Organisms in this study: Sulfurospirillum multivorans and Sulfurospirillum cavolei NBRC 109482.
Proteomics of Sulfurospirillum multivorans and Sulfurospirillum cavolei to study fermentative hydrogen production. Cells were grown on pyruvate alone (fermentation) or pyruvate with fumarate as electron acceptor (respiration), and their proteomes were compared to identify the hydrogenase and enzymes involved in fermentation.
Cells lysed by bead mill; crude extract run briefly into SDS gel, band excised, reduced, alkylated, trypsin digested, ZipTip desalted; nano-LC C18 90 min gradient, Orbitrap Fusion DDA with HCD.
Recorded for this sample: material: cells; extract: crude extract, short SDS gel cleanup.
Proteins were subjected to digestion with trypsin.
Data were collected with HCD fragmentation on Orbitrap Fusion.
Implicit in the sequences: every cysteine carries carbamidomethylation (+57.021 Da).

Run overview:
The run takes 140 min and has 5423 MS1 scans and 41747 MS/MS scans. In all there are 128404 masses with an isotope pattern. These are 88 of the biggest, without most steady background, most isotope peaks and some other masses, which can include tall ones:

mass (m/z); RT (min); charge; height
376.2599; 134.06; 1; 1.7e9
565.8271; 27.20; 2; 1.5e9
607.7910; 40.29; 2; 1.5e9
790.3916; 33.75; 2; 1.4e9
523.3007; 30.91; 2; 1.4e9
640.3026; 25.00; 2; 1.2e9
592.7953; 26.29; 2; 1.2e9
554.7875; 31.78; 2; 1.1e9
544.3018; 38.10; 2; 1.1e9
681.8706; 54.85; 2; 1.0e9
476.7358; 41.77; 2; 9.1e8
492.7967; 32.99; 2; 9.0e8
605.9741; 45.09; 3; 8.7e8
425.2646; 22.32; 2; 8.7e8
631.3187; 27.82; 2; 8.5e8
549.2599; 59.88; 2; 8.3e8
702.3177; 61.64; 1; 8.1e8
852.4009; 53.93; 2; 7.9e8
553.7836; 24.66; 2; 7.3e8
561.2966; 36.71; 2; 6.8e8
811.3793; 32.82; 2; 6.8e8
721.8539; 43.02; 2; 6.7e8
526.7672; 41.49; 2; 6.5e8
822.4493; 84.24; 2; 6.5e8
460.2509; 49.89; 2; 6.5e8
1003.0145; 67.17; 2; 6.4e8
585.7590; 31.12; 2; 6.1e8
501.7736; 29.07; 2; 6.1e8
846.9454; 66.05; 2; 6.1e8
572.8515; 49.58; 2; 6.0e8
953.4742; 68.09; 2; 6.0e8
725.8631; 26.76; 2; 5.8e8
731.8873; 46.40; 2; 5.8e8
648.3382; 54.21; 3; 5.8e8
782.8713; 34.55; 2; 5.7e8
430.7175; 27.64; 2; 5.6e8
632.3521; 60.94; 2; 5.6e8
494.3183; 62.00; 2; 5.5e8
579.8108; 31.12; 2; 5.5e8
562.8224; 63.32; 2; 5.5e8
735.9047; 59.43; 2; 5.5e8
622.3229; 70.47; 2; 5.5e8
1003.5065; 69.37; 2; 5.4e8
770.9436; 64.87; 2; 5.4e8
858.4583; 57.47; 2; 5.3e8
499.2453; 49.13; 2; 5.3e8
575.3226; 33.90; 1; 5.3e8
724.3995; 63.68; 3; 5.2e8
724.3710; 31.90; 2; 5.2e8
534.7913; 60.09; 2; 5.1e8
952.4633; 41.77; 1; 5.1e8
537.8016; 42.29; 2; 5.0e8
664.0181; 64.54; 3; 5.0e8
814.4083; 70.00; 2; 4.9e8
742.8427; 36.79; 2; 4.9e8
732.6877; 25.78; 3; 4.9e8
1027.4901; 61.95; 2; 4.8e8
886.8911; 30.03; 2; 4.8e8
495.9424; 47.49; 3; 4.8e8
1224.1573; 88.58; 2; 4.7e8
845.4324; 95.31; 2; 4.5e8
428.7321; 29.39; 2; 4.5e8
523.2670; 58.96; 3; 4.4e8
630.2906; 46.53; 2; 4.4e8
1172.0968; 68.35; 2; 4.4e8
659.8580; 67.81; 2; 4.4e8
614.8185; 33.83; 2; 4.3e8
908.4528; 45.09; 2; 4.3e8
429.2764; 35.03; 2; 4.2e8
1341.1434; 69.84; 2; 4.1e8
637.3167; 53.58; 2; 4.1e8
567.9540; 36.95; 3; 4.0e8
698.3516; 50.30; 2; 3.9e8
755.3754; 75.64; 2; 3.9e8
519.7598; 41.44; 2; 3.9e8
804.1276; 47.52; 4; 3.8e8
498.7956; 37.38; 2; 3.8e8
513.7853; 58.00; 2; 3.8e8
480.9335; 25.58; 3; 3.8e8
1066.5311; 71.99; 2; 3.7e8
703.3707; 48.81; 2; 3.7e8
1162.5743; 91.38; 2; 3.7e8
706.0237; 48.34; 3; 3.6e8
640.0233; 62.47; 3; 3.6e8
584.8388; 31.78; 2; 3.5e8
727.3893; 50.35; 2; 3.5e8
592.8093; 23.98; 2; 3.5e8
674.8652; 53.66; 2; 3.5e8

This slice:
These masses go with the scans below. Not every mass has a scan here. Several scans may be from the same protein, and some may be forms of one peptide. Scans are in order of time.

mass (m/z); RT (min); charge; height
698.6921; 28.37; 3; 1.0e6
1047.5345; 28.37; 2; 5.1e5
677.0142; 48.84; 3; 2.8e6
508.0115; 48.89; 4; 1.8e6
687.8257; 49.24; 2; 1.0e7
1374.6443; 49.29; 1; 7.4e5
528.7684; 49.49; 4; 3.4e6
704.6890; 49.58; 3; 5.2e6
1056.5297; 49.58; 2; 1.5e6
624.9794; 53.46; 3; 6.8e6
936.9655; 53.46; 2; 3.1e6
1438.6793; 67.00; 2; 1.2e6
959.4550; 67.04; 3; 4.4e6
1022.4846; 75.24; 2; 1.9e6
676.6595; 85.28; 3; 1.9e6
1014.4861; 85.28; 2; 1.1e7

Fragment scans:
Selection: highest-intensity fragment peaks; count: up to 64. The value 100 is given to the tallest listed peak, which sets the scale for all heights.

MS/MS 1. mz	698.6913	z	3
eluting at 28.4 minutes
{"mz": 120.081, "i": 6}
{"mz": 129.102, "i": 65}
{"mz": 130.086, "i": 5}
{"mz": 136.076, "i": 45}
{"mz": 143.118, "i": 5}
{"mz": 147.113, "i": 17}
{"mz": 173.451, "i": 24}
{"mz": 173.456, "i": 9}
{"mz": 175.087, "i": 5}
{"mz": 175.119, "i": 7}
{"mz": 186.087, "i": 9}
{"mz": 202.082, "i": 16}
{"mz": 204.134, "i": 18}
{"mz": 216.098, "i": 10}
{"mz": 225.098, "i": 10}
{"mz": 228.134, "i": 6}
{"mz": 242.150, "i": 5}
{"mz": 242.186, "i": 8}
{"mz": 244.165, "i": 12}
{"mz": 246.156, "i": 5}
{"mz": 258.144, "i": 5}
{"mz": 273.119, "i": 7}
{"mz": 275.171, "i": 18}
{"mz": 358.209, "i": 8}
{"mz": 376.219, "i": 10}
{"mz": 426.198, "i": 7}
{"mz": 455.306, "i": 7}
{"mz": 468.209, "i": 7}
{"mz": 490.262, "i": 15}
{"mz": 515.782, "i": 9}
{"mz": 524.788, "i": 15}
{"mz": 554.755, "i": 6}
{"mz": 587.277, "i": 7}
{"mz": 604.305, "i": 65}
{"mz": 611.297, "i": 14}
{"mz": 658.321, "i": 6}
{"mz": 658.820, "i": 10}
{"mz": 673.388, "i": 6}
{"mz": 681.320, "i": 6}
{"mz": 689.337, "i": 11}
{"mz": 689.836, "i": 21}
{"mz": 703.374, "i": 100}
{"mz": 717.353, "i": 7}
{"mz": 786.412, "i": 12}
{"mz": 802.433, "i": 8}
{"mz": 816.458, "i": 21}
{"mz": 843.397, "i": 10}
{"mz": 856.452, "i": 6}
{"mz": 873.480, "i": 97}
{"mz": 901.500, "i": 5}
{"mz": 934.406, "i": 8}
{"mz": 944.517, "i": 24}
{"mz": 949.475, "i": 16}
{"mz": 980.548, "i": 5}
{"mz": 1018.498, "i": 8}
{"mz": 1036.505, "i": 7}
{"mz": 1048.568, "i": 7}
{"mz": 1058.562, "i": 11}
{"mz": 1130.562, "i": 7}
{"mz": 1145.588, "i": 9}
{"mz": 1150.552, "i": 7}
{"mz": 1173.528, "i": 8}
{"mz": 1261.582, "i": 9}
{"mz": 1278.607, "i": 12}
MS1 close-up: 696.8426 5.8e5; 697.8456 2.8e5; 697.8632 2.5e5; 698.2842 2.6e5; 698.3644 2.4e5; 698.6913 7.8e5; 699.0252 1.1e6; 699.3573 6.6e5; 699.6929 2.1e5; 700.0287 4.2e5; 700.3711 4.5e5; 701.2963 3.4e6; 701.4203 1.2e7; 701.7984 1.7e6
Likeliest peptide: IKANSNTGYSNAGLVNNTAGK (99%)
Peak annotations: 129.102 [y1-H2O+]; 130.086 [y1-NH3+]; 136.076 [imm. Y]; 147.113 [y1+]; 186.087 [int. AN]; 202.082 [int. NS]; 204.134 [y2+]; 216.098 [int. NT]; 242.150 [int. AGL]; 242.186 [b2+]; 258.144 [y3-NH3+]; 273.119 [int. ANS]; 275.171 [y3+]; 358.209 [y4-H2O+]; 376.219 [y4+]; 490.262 [y5+]; 587.277 [y6-NH3+]; 604.305 [y6+]; 611.297 [b12++]; 703.374 [y7+]; 786.412 [b8+]; 816.458 [y8+]; 856.452 [y9-NH3+]; 873.480 [y9+]; 944.517 [y10+]; 949.475 [b9+]; 1018.498 [b10-H2O+]; 1036.505 [b10+]; 1058.562 [y11+]; 1145.588 [y12+]; 1150.552 [b11+]; 1261.582 [b13-NH3+]; 1278.607 [b13+]

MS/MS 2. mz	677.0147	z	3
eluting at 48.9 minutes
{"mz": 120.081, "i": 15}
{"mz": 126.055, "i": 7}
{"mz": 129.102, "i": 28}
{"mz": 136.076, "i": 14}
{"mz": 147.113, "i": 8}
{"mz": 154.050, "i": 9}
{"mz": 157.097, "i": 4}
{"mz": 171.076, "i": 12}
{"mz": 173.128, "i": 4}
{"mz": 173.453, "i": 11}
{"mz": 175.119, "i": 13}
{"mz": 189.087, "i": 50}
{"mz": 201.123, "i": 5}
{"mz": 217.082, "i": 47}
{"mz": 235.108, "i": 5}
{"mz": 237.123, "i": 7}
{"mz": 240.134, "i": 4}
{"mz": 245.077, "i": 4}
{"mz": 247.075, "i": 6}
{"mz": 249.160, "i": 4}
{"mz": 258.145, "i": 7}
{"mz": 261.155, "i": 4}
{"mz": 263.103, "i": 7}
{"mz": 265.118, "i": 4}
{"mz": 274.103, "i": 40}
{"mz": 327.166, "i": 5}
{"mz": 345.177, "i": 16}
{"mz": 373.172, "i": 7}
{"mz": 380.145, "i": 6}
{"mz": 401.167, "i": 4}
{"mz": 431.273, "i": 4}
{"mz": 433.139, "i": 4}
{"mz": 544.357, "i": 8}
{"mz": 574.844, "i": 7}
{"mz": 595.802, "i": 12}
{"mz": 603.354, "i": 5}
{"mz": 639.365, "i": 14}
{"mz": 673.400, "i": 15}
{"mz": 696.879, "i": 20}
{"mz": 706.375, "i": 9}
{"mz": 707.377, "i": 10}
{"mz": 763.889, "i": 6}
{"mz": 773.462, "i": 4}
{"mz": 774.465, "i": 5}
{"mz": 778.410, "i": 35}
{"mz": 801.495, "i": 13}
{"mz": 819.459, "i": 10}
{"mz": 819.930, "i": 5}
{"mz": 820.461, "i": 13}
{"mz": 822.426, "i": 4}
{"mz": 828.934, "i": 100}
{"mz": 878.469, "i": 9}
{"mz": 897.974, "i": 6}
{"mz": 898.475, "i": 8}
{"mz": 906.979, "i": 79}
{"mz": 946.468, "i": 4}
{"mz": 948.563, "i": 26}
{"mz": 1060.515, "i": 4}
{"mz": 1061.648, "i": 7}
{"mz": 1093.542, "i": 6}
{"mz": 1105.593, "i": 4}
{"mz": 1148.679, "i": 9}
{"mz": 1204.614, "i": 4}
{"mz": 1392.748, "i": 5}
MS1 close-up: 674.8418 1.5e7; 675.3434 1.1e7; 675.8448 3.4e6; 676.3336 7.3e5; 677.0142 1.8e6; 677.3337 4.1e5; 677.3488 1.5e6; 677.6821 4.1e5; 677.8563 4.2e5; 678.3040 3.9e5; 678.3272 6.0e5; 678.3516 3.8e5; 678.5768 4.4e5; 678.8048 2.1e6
Likeliest peptide: SEGVTYDESIFKEIQKR (99%)
Peak annotations: 120.081 [imm. F]; 129.102 [int. GV-CO]; 136.076 [imm. Y]; 157.097 [int. GV]; 173.128 [int. VT-CO]; 175.119 [y1+]; 189.087 [a2+]; 201.123 [int. VT]; 217.082 [b2+]; 237.123 [int. TY-CO]; 240.134 [int. KE-H2O]; 245.077 [int. DE]; 258.145 [int. KE]; 265.118 [int. TY]; 274.103 [b3+]; 345.177 [a4+]; 373.172 [b4+]; 380.145 [int. TYD]; 431.273 [y3+]; 544.357 [y4+]; 574.844 [y9++]; 639.365 [y10++]; 673.400 [y5+]; 696.879 [y11++]; 778.410 [y12++]; 801.495 [y6+]; 819.930 [y13-H2O++]; 828.934 [y13++]; 878.469 [y14++]; 897.974 [y15-H2O++]; 898.475 [y15-H2O++ isotope]; 906.979 [y15++]; 948.563 [y7+]; 1061.648 [y8+]; 1148.679 [y9+]; 1392.748 [y11+]

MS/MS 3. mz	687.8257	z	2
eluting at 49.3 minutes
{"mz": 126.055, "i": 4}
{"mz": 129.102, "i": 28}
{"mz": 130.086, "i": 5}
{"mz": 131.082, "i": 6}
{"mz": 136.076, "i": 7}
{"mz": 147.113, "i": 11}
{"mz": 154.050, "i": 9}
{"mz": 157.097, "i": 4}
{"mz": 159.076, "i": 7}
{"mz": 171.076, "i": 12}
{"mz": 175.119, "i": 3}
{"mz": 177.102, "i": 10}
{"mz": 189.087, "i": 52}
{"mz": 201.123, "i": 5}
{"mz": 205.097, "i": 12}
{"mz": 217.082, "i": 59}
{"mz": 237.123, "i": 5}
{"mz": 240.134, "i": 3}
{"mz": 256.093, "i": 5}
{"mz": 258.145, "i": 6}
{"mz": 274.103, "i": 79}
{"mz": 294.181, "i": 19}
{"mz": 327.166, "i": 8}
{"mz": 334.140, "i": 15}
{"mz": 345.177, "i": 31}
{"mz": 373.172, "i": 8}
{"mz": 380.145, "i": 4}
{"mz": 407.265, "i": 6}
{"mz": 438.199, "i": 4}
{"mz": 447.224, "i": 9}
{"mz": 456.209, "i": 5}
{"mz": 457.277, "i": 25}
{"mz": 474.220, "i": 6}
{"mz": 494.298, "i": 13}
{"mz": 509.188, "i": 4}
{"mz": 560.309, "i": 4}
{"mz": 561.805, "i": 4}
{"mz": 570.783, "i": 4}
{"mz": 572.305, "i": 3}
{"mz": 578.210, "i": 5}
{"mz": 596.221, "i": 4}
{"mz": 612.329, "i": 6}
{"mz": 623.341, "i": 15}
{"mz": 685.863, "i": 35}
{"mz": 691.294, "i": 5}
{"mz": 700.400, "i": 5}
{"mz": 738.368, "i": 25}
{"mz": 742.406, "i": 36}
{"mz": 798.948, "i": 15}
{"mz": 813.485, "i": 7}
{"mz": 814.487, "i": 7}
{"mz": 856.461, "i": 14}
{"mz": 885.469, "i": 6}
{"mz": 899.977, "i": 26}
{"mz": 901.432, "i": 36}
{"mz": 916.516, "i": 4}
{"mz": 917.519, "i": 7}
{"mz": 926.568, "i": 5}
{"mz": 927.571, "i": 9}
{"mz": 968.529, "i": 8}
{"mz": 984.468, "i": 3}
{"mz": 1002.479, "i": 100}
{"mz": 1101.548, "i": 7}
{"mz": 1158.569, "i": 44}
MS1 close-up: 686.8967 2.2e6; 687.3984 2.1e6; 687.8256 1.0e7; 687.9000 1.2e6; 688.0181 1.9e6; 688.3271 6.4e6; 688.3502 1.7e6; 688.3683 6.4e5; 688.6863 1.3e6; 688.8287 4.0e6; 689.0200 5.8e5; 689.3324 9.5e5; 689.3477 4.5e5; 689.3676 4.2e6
Against scan 2, the neutral mass is about 654.39 Da lighter. Recurring here: that scan's b2+, b3+ and b4+. Moved by the same mass: that scan's y6+ to 147.113 (y1+ here), y7+ to 294.181 (y2+ here), y8+ to 407.265 (y3+ here), y9+ to 494.298 (y4+ here), y11+ to 738.368 (y6+ here).
Likeliest peptide: SEGVTYDESIFK (99%)
Peak annotations: 129.102 [y1-H2O+]; 130.086 [y1-NH3+]; 136.076 [imm. Y]; 147.113 [y1+]; 157.097 [int. GV]; 189.087 [a2+]; 201.123 [int. VT]; 217.082 [b2+]; 240.134 [int. GVT-H2O]; 256.093 [b3-H2O+]; 258.145 [int. GVT]; 274.103 [b3+]; 294.181 [y2+]; 345.177 [a4+]; 373.172 [b4+]; 380.145 [int. TYD]; 407.265 [y3+]; 456.209 [b5-H2O+]; 474.220 [b5+]; 494.298 [y4+]; 509.188 [int. TYDE]; 570.783 [y10-H2O++]; 623.341 [y5+]; 738.368 [y6+]; 901.432 [y7+]; 984.468 [y8-H2O+]; 1002.479 [y8+]; 1101.548 [y9+]; 1158.569 [y10+]

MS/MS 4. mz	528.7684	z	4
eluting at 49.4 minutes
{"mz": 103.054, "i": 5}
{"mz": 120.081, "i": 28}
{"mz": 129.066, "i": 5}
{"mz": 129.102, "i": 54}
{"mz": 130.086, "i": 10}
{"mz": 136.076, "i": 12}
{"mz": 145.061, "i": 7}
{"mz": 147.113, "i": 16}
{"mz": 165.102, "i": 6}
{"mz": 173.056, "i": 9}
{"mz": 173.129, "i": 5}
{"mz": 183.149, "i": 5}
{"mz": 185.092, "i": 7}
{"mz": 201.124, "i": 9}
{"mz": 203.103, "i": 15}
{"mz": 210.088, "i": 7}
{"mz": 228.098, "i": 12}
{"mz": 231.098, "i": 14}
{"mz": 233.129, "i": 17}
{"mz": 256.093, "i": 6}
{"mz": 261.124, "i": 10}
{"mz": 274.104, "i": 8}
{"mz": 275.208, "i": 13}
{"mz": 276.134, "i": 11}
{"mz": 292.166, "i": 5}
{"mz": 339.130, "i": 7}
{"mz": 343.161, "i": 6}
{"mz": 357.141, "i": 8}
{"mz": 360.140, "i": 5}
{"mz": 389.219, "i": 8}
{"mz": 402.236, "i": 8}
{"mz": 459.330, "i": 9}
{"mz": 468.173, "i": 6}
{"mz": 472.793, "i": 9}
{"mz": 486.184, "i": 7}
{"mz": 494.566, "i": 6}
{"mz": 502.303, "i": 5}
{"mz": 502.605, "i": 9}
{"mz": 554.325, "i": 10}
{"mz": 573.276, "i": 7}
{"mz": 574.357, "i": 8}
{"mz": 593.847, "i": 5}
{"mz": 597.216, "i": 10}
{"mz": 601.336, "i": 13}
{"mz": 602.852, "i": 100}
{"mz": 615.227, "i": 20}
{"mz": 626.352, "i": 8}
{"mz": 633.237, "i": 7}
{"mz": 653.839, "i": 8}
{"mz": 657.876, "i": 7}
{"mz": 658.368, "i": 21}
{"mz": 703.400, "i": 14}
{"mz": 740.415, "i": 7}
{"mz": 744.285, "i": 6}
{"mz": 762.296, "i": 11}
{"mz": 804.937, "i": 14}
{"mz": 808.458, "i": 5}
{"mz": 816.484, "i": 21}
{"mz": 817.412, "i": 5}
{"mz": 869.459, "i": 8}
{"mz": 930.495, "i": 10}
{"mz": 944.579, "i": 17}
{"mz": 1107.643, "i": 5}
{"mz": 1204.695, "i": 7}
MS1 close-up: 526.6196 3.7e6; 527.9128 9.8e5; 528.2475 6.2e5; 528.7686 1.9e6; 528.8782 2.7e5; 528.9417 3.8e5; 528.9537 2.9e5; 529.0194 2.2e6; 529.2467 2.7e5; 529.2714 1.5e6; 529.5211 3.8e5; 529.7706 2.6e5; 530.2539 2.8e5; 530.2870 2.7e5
Likeliest peptide: DGTTEEFQPYKIEDAIKK (99%)
Peak annotations: 120.081 [imm. F]; 129.102 [y1-H2O+]; 130.086 [y1-NH3+]; 136.076 [imm. Y]; 145.061 [a2+]; 147.113 [y1+]; 173.056 [b2+]; 185.092 [int. TT-H2O]; 203.103 [int. TT]; 231.098 [int. TE]; 233.129 [int. PY-CO]; 256.093 [b3-H2O+]; 261.124 [int. PY]; 274.104 [b3+]; 275.208 [y2+]; 276.134 [int. FQ]; 292.166 [int. YK]; 357.141 [b4-H2O+]; 360.140 [int. TEE]; 389.219 [int. PYK]; 402.236 [y10+++]; 459.330 [y4+]; 472.793 [y8++]; 486.184 [b5-H2O+]; 502.303 [int. PYKI]; 554.325 [y9++]; 574.357 [y5+]; 593.847 [y10-H2O++]; 602.852 [y10++]; 615.227 [b6-H2O+]; 633.237 [b6+]; 657.876 [y11-H2O++]; 658.368 [y11-NH3++]; 703.400 [y6+]; 740.415 [y12++]; 762.296 [b7-H2O+]; 804.937 [y13++]; 816.484 [y7+]; 869.459 [y14++]; 944.579 [y8+]; 1107.643 [y9+]; 1204.695 [y10+]

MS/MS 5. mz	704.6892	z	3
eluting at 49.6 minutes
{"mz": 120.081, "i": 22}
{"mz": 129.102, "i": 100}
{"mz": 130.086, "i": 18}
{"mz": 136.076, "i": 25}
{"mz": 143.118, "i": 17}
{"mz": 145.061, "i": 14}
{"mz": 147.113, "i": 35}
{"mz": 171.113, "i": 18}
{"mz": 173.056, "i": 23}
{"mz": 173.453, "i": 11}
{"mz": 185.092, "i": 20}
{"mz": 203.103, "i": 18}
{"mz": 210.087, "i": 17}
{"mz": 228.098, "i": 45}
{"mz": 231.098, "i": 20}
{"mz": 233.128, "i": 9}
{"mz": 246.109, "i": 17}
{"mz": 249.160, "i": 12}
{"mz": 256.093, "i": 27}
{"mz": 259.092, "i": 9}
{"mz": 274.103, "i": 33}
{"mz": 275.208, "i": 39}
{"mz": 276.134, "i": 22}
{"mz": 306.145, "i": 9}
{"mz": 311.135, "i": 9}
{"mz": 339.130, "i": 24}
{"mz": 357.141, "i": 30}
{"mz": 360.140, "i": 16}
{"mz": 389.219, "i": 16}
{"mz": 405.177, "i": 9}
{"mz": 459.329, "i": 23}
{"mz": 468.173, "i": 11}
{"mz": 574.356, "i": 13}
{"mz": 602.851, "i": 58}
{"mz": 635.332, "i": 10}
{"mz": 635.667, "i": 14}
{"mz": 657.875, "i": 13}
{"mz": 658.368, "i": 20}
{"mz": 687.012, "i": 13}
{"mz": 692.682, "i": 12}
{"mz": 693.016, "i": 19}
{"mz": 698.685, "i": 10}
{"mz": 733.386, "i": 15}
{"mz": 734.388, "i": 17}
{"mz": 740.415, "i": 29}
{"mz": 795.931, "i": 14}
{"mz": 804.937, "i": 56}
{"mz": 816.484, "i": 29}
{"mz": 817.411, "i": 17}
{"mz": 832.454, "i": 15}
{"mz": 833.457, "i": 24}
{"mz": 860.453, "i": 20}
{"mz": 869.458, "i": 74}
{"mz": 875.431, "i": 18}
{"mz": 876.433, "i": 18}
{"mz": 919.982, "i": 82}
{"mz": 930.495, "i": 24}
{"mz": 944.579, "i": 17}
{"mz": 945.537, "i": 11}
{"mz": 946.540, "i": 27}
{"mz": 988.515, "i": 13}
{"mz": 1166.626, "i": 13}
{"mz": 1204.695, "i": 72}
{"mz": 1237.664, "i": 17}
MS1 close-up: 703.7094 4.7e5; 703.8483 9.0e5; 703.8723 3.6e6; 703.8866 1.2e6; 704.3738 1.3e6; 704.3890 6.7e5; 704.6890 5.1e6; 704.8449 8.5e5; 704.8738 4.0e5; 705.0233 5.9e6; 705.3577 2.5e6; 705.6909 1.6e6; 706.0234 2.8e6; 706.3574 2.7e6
Same neutral mass as scan 4, at another charge and at about the same time. Shared peaks include scan 4's y5+, y7+, y8+, y10+, y10++, y12++, y13++ and y14++.
Likeliest peptide: DGTTEEFQPYKIEDAIKK (99%)
Peak annotations: 120.081 [imm. F]; 129.102 [y1-H2O+]; 130.086 [y1-NH3+]; 136.076 [imm. Y]; 145.061 [a2+]; 147.113 [y1+]; 173.056 [b2+]; 185.092 [int. TT-H2O]; 203.103 [int. TT]; 231.098 [int. TE]; 246.109 [a3+]; 256.093 [b3-H2O+]; 259.092 [int. EE]; 274.103 [b3+]; 275.208 [y2+]; 276.134 [int. FQ]; 357.141 [b4-H2O+]; 360.140 [int. TEE]; 389.219 [int. PYK]; 405.177 [int. EFQ]; 459.329 [y4+]; 574.356 [y5+]; 602.851 [y10++]; 657.875 [y11-H2O++]; 658.368 [y11-NH3++]; 698.685 [prec-H2O+++]; 740.415 [y12++]; 795.931 [y13-H2O++]; 804.937 [y13++]; 816.484 [y7+]; 860.453 [y14-H2O++]; 869.458 [y14++]; 919.982 [y15++]; 944.579 [y8+]; 1204.695 [y10+]

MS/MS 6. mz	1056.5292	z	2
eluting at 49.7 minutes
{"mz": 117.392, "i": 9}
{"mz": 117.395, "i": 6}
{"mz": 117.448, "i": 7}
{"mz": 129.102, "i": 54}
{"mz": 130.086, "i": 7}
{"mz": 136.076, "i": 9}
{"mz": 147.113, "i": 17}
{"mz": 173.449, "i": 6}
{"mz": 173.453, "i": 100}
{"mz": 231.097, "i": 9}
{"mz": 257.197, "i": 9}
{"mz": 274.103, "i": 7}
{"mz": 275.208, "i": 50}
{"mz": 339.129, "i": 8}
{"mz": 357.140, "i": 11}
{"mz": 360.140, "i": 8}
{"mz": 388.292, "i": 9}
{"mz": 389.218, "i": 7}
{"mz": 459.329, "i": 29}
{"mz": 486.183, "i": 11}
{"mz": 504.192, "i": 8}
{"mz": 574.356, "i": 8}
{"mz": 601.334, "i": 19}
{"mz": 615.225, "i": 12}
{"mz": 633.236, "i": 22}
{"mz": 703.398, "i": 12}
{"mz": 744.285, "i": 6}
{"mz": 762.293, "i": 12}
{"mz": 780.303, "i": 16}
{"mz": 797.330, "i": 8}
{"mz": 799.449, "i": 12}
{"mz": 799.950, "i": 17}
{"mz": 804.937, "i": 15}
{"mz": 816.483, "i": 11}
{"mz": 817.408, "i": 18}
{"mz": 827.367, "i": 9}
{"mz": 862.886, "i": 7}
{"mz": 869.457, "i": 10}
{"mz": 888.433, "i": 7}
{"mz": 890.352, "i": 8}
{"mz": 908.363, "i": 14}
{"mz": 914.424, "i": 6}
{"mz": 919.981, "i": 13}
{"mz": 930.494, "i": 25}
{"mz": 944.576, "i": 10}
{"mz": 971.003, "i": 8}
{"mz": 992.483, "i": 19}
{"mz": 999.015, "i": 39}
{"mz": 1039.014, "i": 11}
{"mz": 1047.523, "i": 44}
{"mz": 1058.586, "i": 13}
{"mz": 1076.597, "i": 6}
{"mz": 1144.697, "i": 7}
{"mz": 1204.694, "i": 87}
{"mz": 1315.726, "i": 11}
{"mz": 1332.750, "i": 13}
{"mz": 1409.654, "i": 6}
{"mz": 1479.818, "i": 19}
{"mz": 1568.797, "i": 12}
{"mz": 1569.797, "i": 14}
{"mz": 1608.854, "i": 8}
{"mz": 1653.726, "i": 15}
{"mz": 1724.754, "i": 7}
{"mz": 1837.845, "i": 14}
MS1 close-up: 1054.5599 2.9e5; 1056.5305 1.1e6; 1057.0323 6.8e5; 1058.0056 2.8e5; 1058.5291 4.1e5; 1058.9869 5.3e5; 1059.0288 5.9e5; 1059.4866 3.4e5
Same neutral mass as scan 4, at another charge and at about the same time. The peaks in common include scan 4's y4+, y5+, y6+, y7+, y8+, y10+, y13++ and y14++.
Likeliest peptide: DGTTEEFQPYKIEDAIKK (99%)
Peak annotations: 129.102 [y1-H2O+]; 130.086 [y1-NH3+]; 136.076 [imm. Y]; 147.113 [y1+]; 231.097 [int. TE]; 257.197 [y2-H2O+]; 274.103 [b3+]; 275.208 [y2+]; 357.140 [b4-H2O+]; 360.140 [int. TEE]; 388.292 [y3+]; 389.218 [int. PYK]; 459.329 [y4+]; 486.183 [b5-H2O+]; 504.192 [b5+]; 574.356 [y5+]; 615.225 [b6-H2O+]; 633.236 [b6+]; 703.398 [y6+]; 762.293 [b7-H2O+]; 780.303 [b7+]; 799.449 [y7-NH3+]; 804.937 [y13++]; 816.483 [y7+]; 827.367 [b14++]; 862.886 [b15++]; 869.457 [y14++]; 890.352 [b8-H2O+]; 908.363 [b8+]; 919.981 [y15++]; 944.576 [y8+]; 999.015 [y17++]; 1047.523 [prec-H2O++]; 1204.694 [y10+]; 1315.726 [y11-NH3+]; 1332.750 [y11+]; 1409.654 [b12+]; 1479.818 [y12+]; 1608.854 [y13+]; 1653.726 [b14+]; 1724.754 [b15+]; 1837.845 [b16+]

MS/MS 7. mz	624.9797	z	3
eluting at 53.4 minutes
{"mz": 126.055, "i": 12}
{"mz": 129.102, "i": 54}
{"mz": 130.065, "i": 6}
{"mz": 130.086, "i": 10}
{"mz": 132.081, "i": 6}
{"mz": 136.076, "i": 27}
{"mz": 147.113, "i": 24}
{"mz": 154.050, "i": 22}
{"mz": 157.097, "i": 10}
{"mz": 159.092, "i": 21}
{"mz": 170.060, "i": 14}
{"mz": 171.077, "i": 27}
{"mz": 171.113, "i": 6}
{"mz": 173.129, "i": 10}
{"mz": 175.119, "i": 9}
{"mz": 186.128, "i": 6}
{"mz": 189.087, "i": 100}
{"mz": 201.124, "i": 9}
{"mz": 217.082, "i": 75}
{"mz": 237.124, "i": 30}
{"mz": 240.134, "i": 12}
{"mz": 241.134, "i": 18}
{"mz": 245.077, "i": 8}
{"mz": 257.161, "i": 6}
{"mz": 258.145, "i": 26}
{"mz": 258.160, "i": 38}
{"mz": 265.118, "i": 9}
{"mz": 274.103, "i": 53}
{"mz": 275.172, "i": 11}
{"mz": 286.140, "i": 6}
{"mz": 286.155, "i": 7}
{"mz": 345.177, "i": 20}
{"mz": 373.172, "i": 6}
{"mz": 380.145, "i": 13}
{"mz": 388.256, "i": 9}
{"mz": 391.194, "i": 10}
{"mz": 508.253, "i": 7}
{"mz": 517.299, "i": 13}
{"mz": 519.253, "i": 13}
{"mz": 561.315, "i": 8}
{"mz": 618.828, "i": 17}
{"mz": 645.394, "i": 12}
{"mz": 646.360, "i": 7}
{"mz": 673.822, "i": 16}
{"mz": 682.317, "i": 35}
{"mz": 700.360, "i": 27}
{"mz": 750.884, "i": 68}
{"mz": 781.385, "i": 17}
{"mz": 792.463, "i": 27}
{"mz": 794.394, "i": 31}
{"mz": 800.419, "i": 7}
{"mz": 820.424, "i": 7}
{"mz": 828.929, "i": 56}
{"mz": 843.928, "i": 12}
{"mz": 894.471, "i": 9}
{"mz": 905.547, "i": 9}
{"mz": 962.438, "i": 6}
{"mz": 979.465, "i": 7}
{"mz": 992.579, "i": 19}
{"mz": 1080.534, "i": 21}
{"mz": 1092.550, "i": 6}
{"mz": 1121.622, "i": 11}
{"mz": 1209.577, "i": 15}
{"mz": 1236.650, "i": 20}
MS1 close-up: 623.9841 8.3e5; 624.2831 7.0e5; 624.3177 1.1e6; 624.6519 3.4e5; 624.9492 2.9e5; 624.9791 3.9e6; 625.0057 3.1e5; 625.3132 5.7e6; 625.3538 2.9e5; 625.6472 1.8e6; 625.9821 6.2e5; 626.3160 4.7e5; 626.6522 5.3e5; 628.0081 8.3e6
Compared with scan 2, this peptide measures about 156.11 Da lighter. The peaks in common include that scan's b2+, b3+ and b4+. Shifted by that mass: that scan's y3+ to 275.172 (y2+ here), y4+ to 388.256 (y3+ here), y5+ to 517.299 (y4+ here), y6+ to 645.394 (y5+ here), y7+ to 792.463 (y6+ here).
Likeliest peptide: SEGVTYDESIFKEIQK (99%)
Peak annotations: 129.102 [y1-H2O+]; 130.086 [y1-NH3+]; 136.076 [imm. Y]; 147.113 [y1+]; 157.097 [int. GV]; 173.129 [int. VT-CO]; 189.087 [a2+]; 201.124 [int. VT]; 217.082 [b2+]; 237.124 [int. TY-CO]; 245.077 [int. DE]; 257.161 [y2-H2O+]; 258.145 [y2-NH3+]; 265.118 [int. TY]; 274.103 [b3+]; 275.172 [y2+]; 286.140 [int. EGV]; 345.177 [a4+]; 373.172 [b4+]; 380.145 [int. TYD]; 388.256 [y3+]; 517.299 [y4+]; 561.315 [y9++]; 618.828 [y10++]; 645.394 [y5+]; 700.360 [y11++]; 750.884 [y12++]; 792.463 [y6+]; 800.419 [y13++]; 828.929 [y14++]; 905.547 [y7+]; 992.579 [y8+]; 1121.622 [y9+]; 1236.650 [y10+]

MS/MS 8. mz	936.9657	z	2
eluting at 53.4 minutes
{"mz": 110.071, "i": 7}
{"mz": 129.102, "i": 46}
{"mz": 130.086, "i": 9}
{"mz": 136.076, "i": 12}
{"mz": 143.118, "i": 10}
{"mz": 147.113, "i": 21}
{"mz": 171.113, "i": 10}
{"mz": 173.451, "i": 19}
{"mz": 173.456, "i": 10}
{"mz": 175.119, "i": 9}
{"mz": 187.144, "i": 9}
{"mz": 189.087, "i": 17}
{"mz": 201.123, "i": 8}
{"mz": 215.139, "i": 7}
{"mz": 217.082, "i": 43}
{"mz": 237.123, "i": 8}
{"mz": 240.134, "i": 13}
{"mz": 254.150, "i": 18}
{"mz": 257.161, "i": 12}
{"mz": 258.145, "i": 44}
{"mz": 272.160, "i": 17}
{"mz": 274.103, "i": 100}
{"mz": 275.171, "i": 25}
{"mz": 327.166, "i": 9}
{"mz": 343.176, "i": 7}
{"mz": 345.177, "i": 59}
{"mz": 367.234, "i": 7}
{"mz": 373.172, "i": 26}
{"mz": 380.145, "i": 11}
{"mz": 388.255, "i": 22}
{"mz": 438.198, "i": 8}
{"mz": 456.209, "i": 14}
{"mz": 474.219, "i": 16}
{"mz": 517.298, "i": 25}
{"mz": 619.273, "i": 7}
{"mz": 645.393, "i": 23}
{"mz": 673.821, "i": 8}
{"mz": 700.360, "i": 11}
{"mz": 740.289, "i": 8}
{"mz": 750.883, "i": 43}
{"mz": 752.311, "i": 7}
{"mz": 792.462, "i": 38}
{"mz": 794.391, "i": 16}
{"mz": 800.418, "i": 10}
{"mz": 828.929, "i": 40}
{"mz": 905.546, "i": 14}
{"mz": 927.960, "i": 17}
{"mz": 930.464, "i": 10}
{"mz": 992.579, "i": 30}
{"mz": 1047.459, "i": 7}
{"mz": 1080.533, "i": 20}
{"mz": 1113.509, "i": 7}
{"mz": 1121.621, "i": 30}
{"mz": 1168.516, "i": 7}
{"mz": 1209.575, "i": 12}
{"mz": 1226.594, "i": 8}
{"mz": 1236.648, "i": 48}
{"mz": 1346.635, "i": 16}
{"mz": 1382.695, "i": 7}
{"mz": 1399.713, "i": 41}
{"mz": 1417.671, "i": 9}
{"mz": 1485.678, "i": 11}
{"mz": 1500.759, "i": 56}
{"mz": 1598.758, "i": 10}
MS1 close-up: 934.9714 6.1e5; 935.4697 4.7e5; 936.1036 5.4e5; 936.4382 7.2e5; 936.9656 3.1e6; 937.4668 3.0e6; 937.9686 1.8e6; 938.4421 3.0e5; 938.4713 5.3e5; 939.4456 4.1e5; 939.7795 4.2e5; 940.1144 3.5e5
The same neutral mass as scan 7, at another charge and at about the same time. The peaks in common include that scan's y7+, y8+, y9+, y10+, y11++, y12++, y13++ and y14++.
Likeliest peptide: SEGVTYDESIFKEIQK (99%)
Peak annotations: 129.102 [y1-H2O+]; 130.086 [y1-NH3+]; 136.076 [imm. Y]; 147.113 [y1+]; 189.087 [a2+]; 201.123 [int. VT]; 217.082 [b2+]; 257.161 [y2-H2O+]; 258.145 [y2-NH3+]; 274.103 [b3+]; 275.171 [y2+]; 345.177 [a4+]; 373.172 [b4+]; 380.145 [int. TYD]; 388.255 [y3+]; 456.209 [b5-H2O+]; 474.219 [b5+]; 517.298 [y4+]; 619.273 [b6-H2O+]; 645.393 [y5+]; 700.360 [y11++]; 750.883 [y12++]; 752.311 [b7+]; 792.462 [y6+]; 800.418 [y13++]; 828.929 [y14++]; 905.546 [y7+]; 927.960 [prec-H2O++]; 992.579 [y8+]; 1121.621 [y9+]; 1236.648 [y10+]; 1382.695 [y11-NH3+]; 1399.713 [y11+]; 1485.678 [b13+]; 1500.759 [y12+]; 1598.758 [b14+]

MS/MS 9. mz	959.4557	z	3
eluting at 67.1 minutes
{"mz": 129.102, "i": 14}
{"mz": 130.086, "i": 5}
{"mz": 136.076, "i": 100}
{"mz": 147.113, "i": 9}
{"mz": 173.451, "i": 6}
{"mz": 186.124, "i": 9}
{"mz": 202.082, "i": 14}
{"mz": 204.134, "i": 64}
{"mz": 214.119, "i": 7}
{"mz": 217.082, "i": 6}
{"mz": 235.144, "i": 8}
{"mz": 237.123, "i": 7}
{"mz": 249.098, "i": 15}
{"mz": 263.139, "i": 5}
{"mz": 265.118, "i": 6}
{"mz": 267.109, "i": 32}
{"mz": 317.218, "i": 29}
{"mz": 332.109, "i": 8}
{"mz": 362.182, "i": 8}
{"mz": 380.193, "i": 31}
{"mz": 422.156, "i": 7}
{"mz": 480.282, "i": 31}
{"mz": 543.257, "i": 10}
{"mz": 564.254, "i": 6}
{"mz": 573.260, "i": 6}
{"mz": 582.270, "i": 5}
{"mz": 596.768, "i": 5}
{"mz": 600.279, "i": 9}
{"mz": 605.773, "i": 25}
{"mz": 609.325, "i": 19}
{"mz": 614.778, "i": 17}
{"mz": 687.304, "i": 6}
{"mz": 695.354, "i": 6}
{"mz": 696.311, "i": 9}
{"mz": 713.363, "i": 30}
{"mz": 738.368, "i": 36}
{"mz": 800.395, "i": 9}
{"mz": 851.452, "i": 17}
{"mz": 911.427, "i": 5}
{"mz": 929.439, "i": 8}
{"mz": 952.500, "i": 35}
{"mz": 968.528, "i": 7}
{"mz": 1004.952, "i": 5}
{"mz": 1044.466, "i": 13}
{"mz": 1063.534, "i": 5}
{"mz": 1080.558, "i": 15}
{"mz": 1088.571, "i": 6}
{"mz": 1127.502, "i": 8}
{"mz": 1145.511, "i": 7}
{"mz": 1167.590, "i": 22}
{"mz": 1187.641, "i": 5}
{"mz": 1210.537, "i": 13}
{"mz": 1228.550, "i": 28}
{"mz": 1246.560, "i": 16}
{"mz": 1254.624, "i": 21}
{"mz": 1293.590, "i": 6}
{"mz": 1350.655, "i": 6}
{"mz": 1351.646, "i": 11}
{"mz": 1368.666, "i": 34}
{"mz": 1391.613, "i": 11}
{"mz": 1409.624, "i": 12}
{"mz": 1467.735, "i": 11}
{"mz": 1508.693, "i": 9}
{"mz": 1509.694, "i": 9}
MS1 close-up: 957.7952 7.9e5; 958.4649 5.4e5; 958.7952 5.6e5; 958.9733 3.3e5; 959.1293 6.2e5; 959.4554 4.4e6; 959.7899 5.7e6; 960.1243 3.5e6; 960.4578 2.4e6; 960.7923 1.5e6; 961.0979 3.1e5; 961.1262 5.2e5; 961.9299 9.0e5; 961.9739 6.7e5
Likeliest peptide: EHIYGLSEDTTYVNSSQTIEEYIGK (99%)
Peak annotations: 129.102 [y1-H2O+]; 130.086 [y1-NH3+]; 136.076 [imm. Y]; 147.113 [y1+]; 186.124 [y2-H2O+]; 202.082 [int. NS]; 204.134 [y2+]; 214.119 [int. VN]; 217.082 [int. SE]; 235.144 [int. YV-CO]; 237.123 [int. TY-CO]; 249.098 [b2-H2O+]; 263.139 [int. YV]; 265.118 [int. TY]; 267.109 [b2+]; 317.218 [y3+]; 332.109 [int. SED]; 362.182 [b3-H2O+]; 380.193 [b3+]; 422.156 [int. EEY]; 480.282 [y4+]; 543.257 [b4+]; 564.254 [b10-H2O++]; 573.260 [b10++]; 582.270 [b5-H2O+]; 600.279 [b5+]; 609.325 [y5+]; 614.778 [b11-H2O++]; 695.354 [b6-H2O+]; 696.311 [b12-H2O++]; 713.363 [b6+]; 738.368 [y6+]; 800.395 [b7+]; 851.452 [y7+]; 911.427 [b8-H2O+]; 929.439 [b8+]; 952.500 [y8+]; 1004.952 [b18-NH3++]; 1044.466 [b9+]; 1063.534 [y9-NH3+]; 1080.558 [y9+]; 1127.502 [b10-H2O+]; 1145.511 [b10+]; 1167.590 [y10+]; 1228.550 [b11-H2O+]; 1246.560 [b11+]; 1254.624 [y11+]; 1350.655 [y12-H2O+]; 1351.646 [y12-NH3+]; 1368.666 [y12+]; 1391.613 [b12-H2O+]; 1409.624 [b12+]; 1467.735 [y13+]; 1508.693 [b13+]; 1509.694 [b13+ isotope]

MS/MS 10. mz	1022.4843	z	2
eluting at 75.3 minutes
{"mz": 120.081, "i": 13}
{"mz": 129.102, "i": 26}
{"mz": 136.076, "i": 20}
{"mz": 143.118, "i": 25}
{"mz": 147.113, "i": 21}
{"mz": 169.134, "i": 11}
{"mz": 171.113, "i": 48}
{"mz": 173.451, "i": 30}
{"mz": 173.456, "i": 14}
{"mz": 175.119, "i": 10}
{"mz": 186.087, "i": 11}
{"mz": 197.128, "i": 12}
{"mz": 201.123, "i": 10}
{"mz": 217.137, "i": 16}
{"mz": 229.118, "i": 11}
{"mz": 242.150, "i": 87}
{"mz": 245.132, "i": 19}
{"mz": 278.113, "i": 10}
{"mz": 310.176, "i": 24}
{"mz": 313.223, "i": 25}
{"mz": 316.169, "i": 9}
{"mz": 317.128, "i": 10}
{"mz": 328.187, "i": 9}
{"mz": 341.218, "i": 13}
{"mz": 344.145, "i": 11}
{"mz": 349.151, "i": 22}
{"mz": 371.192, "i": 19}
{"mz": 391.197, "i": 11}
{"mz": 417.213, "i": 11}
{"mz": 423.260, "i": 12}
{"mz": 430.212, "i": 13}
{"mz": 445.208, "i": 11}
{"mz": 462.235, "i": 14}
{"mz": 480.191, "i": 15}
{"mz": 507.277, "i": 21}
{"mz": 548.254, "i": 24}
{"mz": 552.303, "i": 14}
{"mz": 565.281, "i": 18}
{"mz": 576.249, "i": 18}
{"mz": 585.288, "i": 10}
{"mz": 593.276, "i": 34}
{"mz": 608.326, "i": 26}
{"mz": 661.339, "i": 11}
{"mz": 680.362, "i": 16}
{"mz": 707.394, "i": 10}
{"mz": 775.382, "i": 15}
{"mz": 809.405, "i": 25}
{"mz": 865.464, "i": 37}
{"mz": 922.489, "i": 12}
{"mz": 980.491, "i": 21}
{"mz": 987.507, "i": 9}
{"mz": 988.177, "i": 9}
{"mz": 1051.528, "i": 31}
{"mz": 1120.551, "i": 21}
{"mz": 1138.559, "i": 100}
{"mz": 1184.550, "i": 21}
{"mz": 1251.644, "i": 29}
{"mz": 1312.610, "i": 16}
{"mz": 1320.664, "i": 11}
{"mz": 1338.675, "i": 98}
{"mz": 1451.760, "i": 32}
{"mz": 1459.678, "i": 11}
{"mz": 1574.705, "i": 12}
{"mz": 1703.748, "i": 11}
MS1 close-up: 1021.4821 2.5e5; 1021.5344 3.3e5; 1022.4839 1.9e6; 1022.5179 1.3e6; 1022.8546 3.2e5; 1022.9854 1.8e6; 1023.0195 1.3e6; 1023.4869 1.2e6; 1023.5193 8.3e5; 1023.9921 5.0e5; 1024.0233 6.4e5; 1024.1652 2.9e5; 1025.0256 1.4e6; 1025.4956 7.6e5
Likeliest peptide: VAAVEDFQDM[Oxidation]IEQELYK (99%)
Peak annotations: 120.081 [imm. F]; 129.102 [y1-H2O+]; 136.076 [imm. Y]; 143.118 [a2+]; 147.113 [y1+]; 171.113 [b2+]; 242.150 [b3+]; 310.176 [y2+]; 313.223 [a4+]; 341.218 [b4+]; 344.145 [int. VED]; 371.192 [int. IEQ]; 423.260 [y3+]; 552.303 [y4+]; 585.288 [b6+]; 680.362 [y5+]; 809.405 [y6+]; 922.489 [y7+]; 1120.551 [y9-CH4SO+]; 1184.550 [y9+]; 1312.610 [y10+]; 1459.678 [y11+]; 1574.705 [y12+]; 1703.748 [y13+]
Likely interfering peptide: LMANYISISADGTVTGTTTK (2+, m/z 1022.52): 245.132 [b2+]; 316.169 [b3+]; 430.212 [b4+]; 507.277 [y5+]; 593.276 [b5+]; 608.326 [y6+]; 707.394 [y7+]; 865.464 [y9+]; 980.491 [y10+]; 1051.528 [y11+]; 1138.559 [y12+]; 1251.644 [y13+]; 1338.675 [y14+]; 1451.760 [y15+]

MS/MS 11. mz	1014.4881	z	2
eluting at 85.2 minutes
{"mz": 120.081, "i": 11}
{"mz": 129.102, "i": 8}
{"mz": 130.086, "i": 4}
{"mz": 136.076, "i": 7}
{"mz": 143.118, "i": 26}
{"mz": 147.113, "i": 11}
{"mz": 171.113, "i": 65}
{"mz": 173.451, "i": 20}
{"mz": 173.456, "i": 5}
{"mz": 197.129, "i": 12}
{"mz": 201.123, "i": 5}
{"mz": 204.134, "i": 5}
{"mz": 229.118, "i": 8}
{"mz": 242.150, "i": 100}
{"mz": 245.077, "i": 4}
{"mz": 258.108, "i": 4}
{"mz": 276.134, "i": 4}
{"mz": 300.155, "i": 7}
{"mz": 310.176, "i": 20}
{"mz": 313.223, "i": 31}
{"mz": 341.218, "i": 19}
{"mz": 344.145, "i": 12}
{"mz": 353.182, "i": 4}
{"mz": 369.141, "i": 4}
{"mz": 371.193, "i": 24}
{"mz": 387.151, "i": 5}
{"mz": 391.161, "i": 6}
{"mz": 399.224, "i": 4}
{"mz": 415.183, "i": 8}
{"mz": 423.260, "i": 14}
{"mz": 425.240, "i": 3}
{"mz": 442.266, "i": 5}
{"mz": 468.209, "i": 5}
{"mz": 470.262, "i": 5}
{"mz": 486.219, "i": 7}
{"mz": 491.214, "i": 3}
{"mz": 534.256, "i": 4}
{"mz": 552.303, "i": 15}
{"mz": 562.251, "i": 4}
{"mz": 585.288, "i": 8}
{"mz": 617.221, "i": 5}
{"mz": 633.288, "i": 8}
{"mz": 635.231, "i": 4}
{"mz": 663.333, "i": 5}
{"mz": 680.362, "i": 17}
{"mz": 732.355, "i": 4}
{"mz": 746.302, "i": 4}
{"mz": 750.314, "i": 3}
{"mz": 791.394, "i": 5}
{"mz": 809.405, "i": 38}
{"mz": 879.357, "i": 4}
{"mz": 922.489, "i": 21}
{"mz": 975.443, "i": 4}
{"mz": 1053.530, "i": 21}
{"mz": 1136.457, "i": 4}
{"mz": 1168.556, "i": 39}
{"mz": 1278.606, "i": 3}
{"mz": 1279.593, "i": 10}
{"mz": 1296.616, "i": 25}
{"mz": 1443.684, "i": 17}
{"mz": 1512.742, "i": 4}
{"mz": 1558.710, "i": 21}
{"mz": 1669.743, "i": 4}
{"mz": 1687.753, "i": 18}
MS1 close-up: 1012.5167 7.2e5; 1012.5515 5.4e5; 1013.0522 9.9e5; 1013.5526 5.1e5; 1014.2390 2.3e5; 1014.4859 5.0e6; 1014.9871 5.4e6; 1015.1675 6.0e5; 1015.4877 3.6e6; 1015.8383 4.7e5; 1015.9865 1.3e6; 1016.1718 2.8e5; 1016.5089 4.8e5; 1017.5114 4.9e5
Against scan 10, this peptide measures about 15.99 Da lighter. The peaks in common include scan 10's b6+, y1+, y2+, y3+, y4+, y5+, y6+ and y7+. Shifted by that mass: that scan's y9+ to 1168.556, y10+ to 1296.616, y11+ to 1443.684, y12+ to 1558.710, y13+ to 1687.753.
Likeliest peptide: VAAVEDFQDMIEQELYK (99%)
Peak annotations: 120.081 [imm. F]; 129.102 [y1-H2O+]; 130.086 [y1-NH3+]; 136.076 [imm. Y]; 143.118 [a2+]; 147.113 [y1+]; 171.113 [b2+]; 201.123 [int. VE-CO]; 229.118 [int. VE]; 242.150 [b3+]; 245.077 [int. ED]; 258.108 [int. EQ]; 276.134 [int. FQ]; 300.155 [int. AVE]; 310.176 [y2+]; 313.223 [a4+]; 341.218 [b4+]; 344.145 [int. VED]; 353.182 [int. IEQ-H2O]; 369.141 [int. EQE-H2O]; 371.193 [int. IEQ]; 387.151 [int. EQE]; 391.161 [int. DFQ]; 415.183 [int. AVED]; 423.260 [y3+]; 442.266 [a5+]; 470.262 [b5+]; 491.214 [int. VEDF]; 534.256 [int. QELY]; 552.303 [y4+]; 585.288 [b6+]; 663.333 [y5-NH3+]; 680.362 [y5+]; 732.355 [b7+]; 791.394 [y6-H2O+]; 809.405 [y6+]; 922.489 [y7+]; 975.443 [b9+]; 1053.530 [y8+]; 1168.556 [y9+]; 1278.606 [y10-H2O+]; 1279.593 [y10-NH3+]; 1296.616 [y10+]; 1443.684 [y11+]; 1558.710 [y12+]; 1669.743 [y13-H2O+]; 1687.753 [y13+]

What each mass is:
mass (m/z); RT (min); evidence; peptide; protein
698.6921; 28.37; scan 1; IKANSNTGYSNAGLVNNTAGK; nrdD
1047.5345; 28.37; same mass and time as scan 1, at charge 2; IKANSNTGYSNAGLVNNTAGK; nrdD
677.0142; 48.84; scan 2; SEGVTYDESIFKEIQKR; nrdD
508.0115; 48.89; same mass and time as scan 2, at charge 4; SEGVTYDESIFKEIQKR; nrdD
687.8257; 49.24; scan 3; SEGVTYDESIFK; nrdD
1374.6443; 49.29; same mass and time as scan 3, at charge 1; SEGVTYDESIFK; nrdD
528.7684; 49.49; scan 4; DGTTEEFQPYKIEDAIKK; nrdD
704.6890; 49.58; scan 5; DGTTEEFQPYKIEDAIKK; nrdD
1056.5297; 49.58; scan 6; DGTTEEFQPYKIEDAIKK; nrdD
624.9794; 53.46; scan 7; SEGVTYDESIFKEIQK; nrdD
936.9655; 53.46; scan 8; SEGVTYDESIFKEIQK; nrdD
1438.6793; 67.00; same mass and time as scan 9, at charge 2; EHIYGLSEDTTYVNSSQTIEEYIGK; nrdD
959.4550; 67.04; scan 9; EHIYGLSEDTTYVNSSQTIEEYIGK; nrdD
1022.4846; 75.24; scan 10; VAAVEDFQDM[Oxidation]IEQELYK; nrdD
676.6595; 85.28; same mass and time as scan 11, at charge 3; VAAVEDFQDMIEQELYK; nrdD
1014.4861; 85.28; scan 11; VAAVEDFQDMIEQELYK; nrdD

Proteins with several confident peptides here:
- Scans 1, 2, 3, 4, 5, 6, 7, 8, 9, 10 and 11: 7 peptides of Ribonucleotide reductase of class III (Anaerobic), large subunit (nrdD, A0AA86AIQ1). These scans cover residues 9-26, 30-46, 52-68, 90-114 and 119-139 of its 701 residues.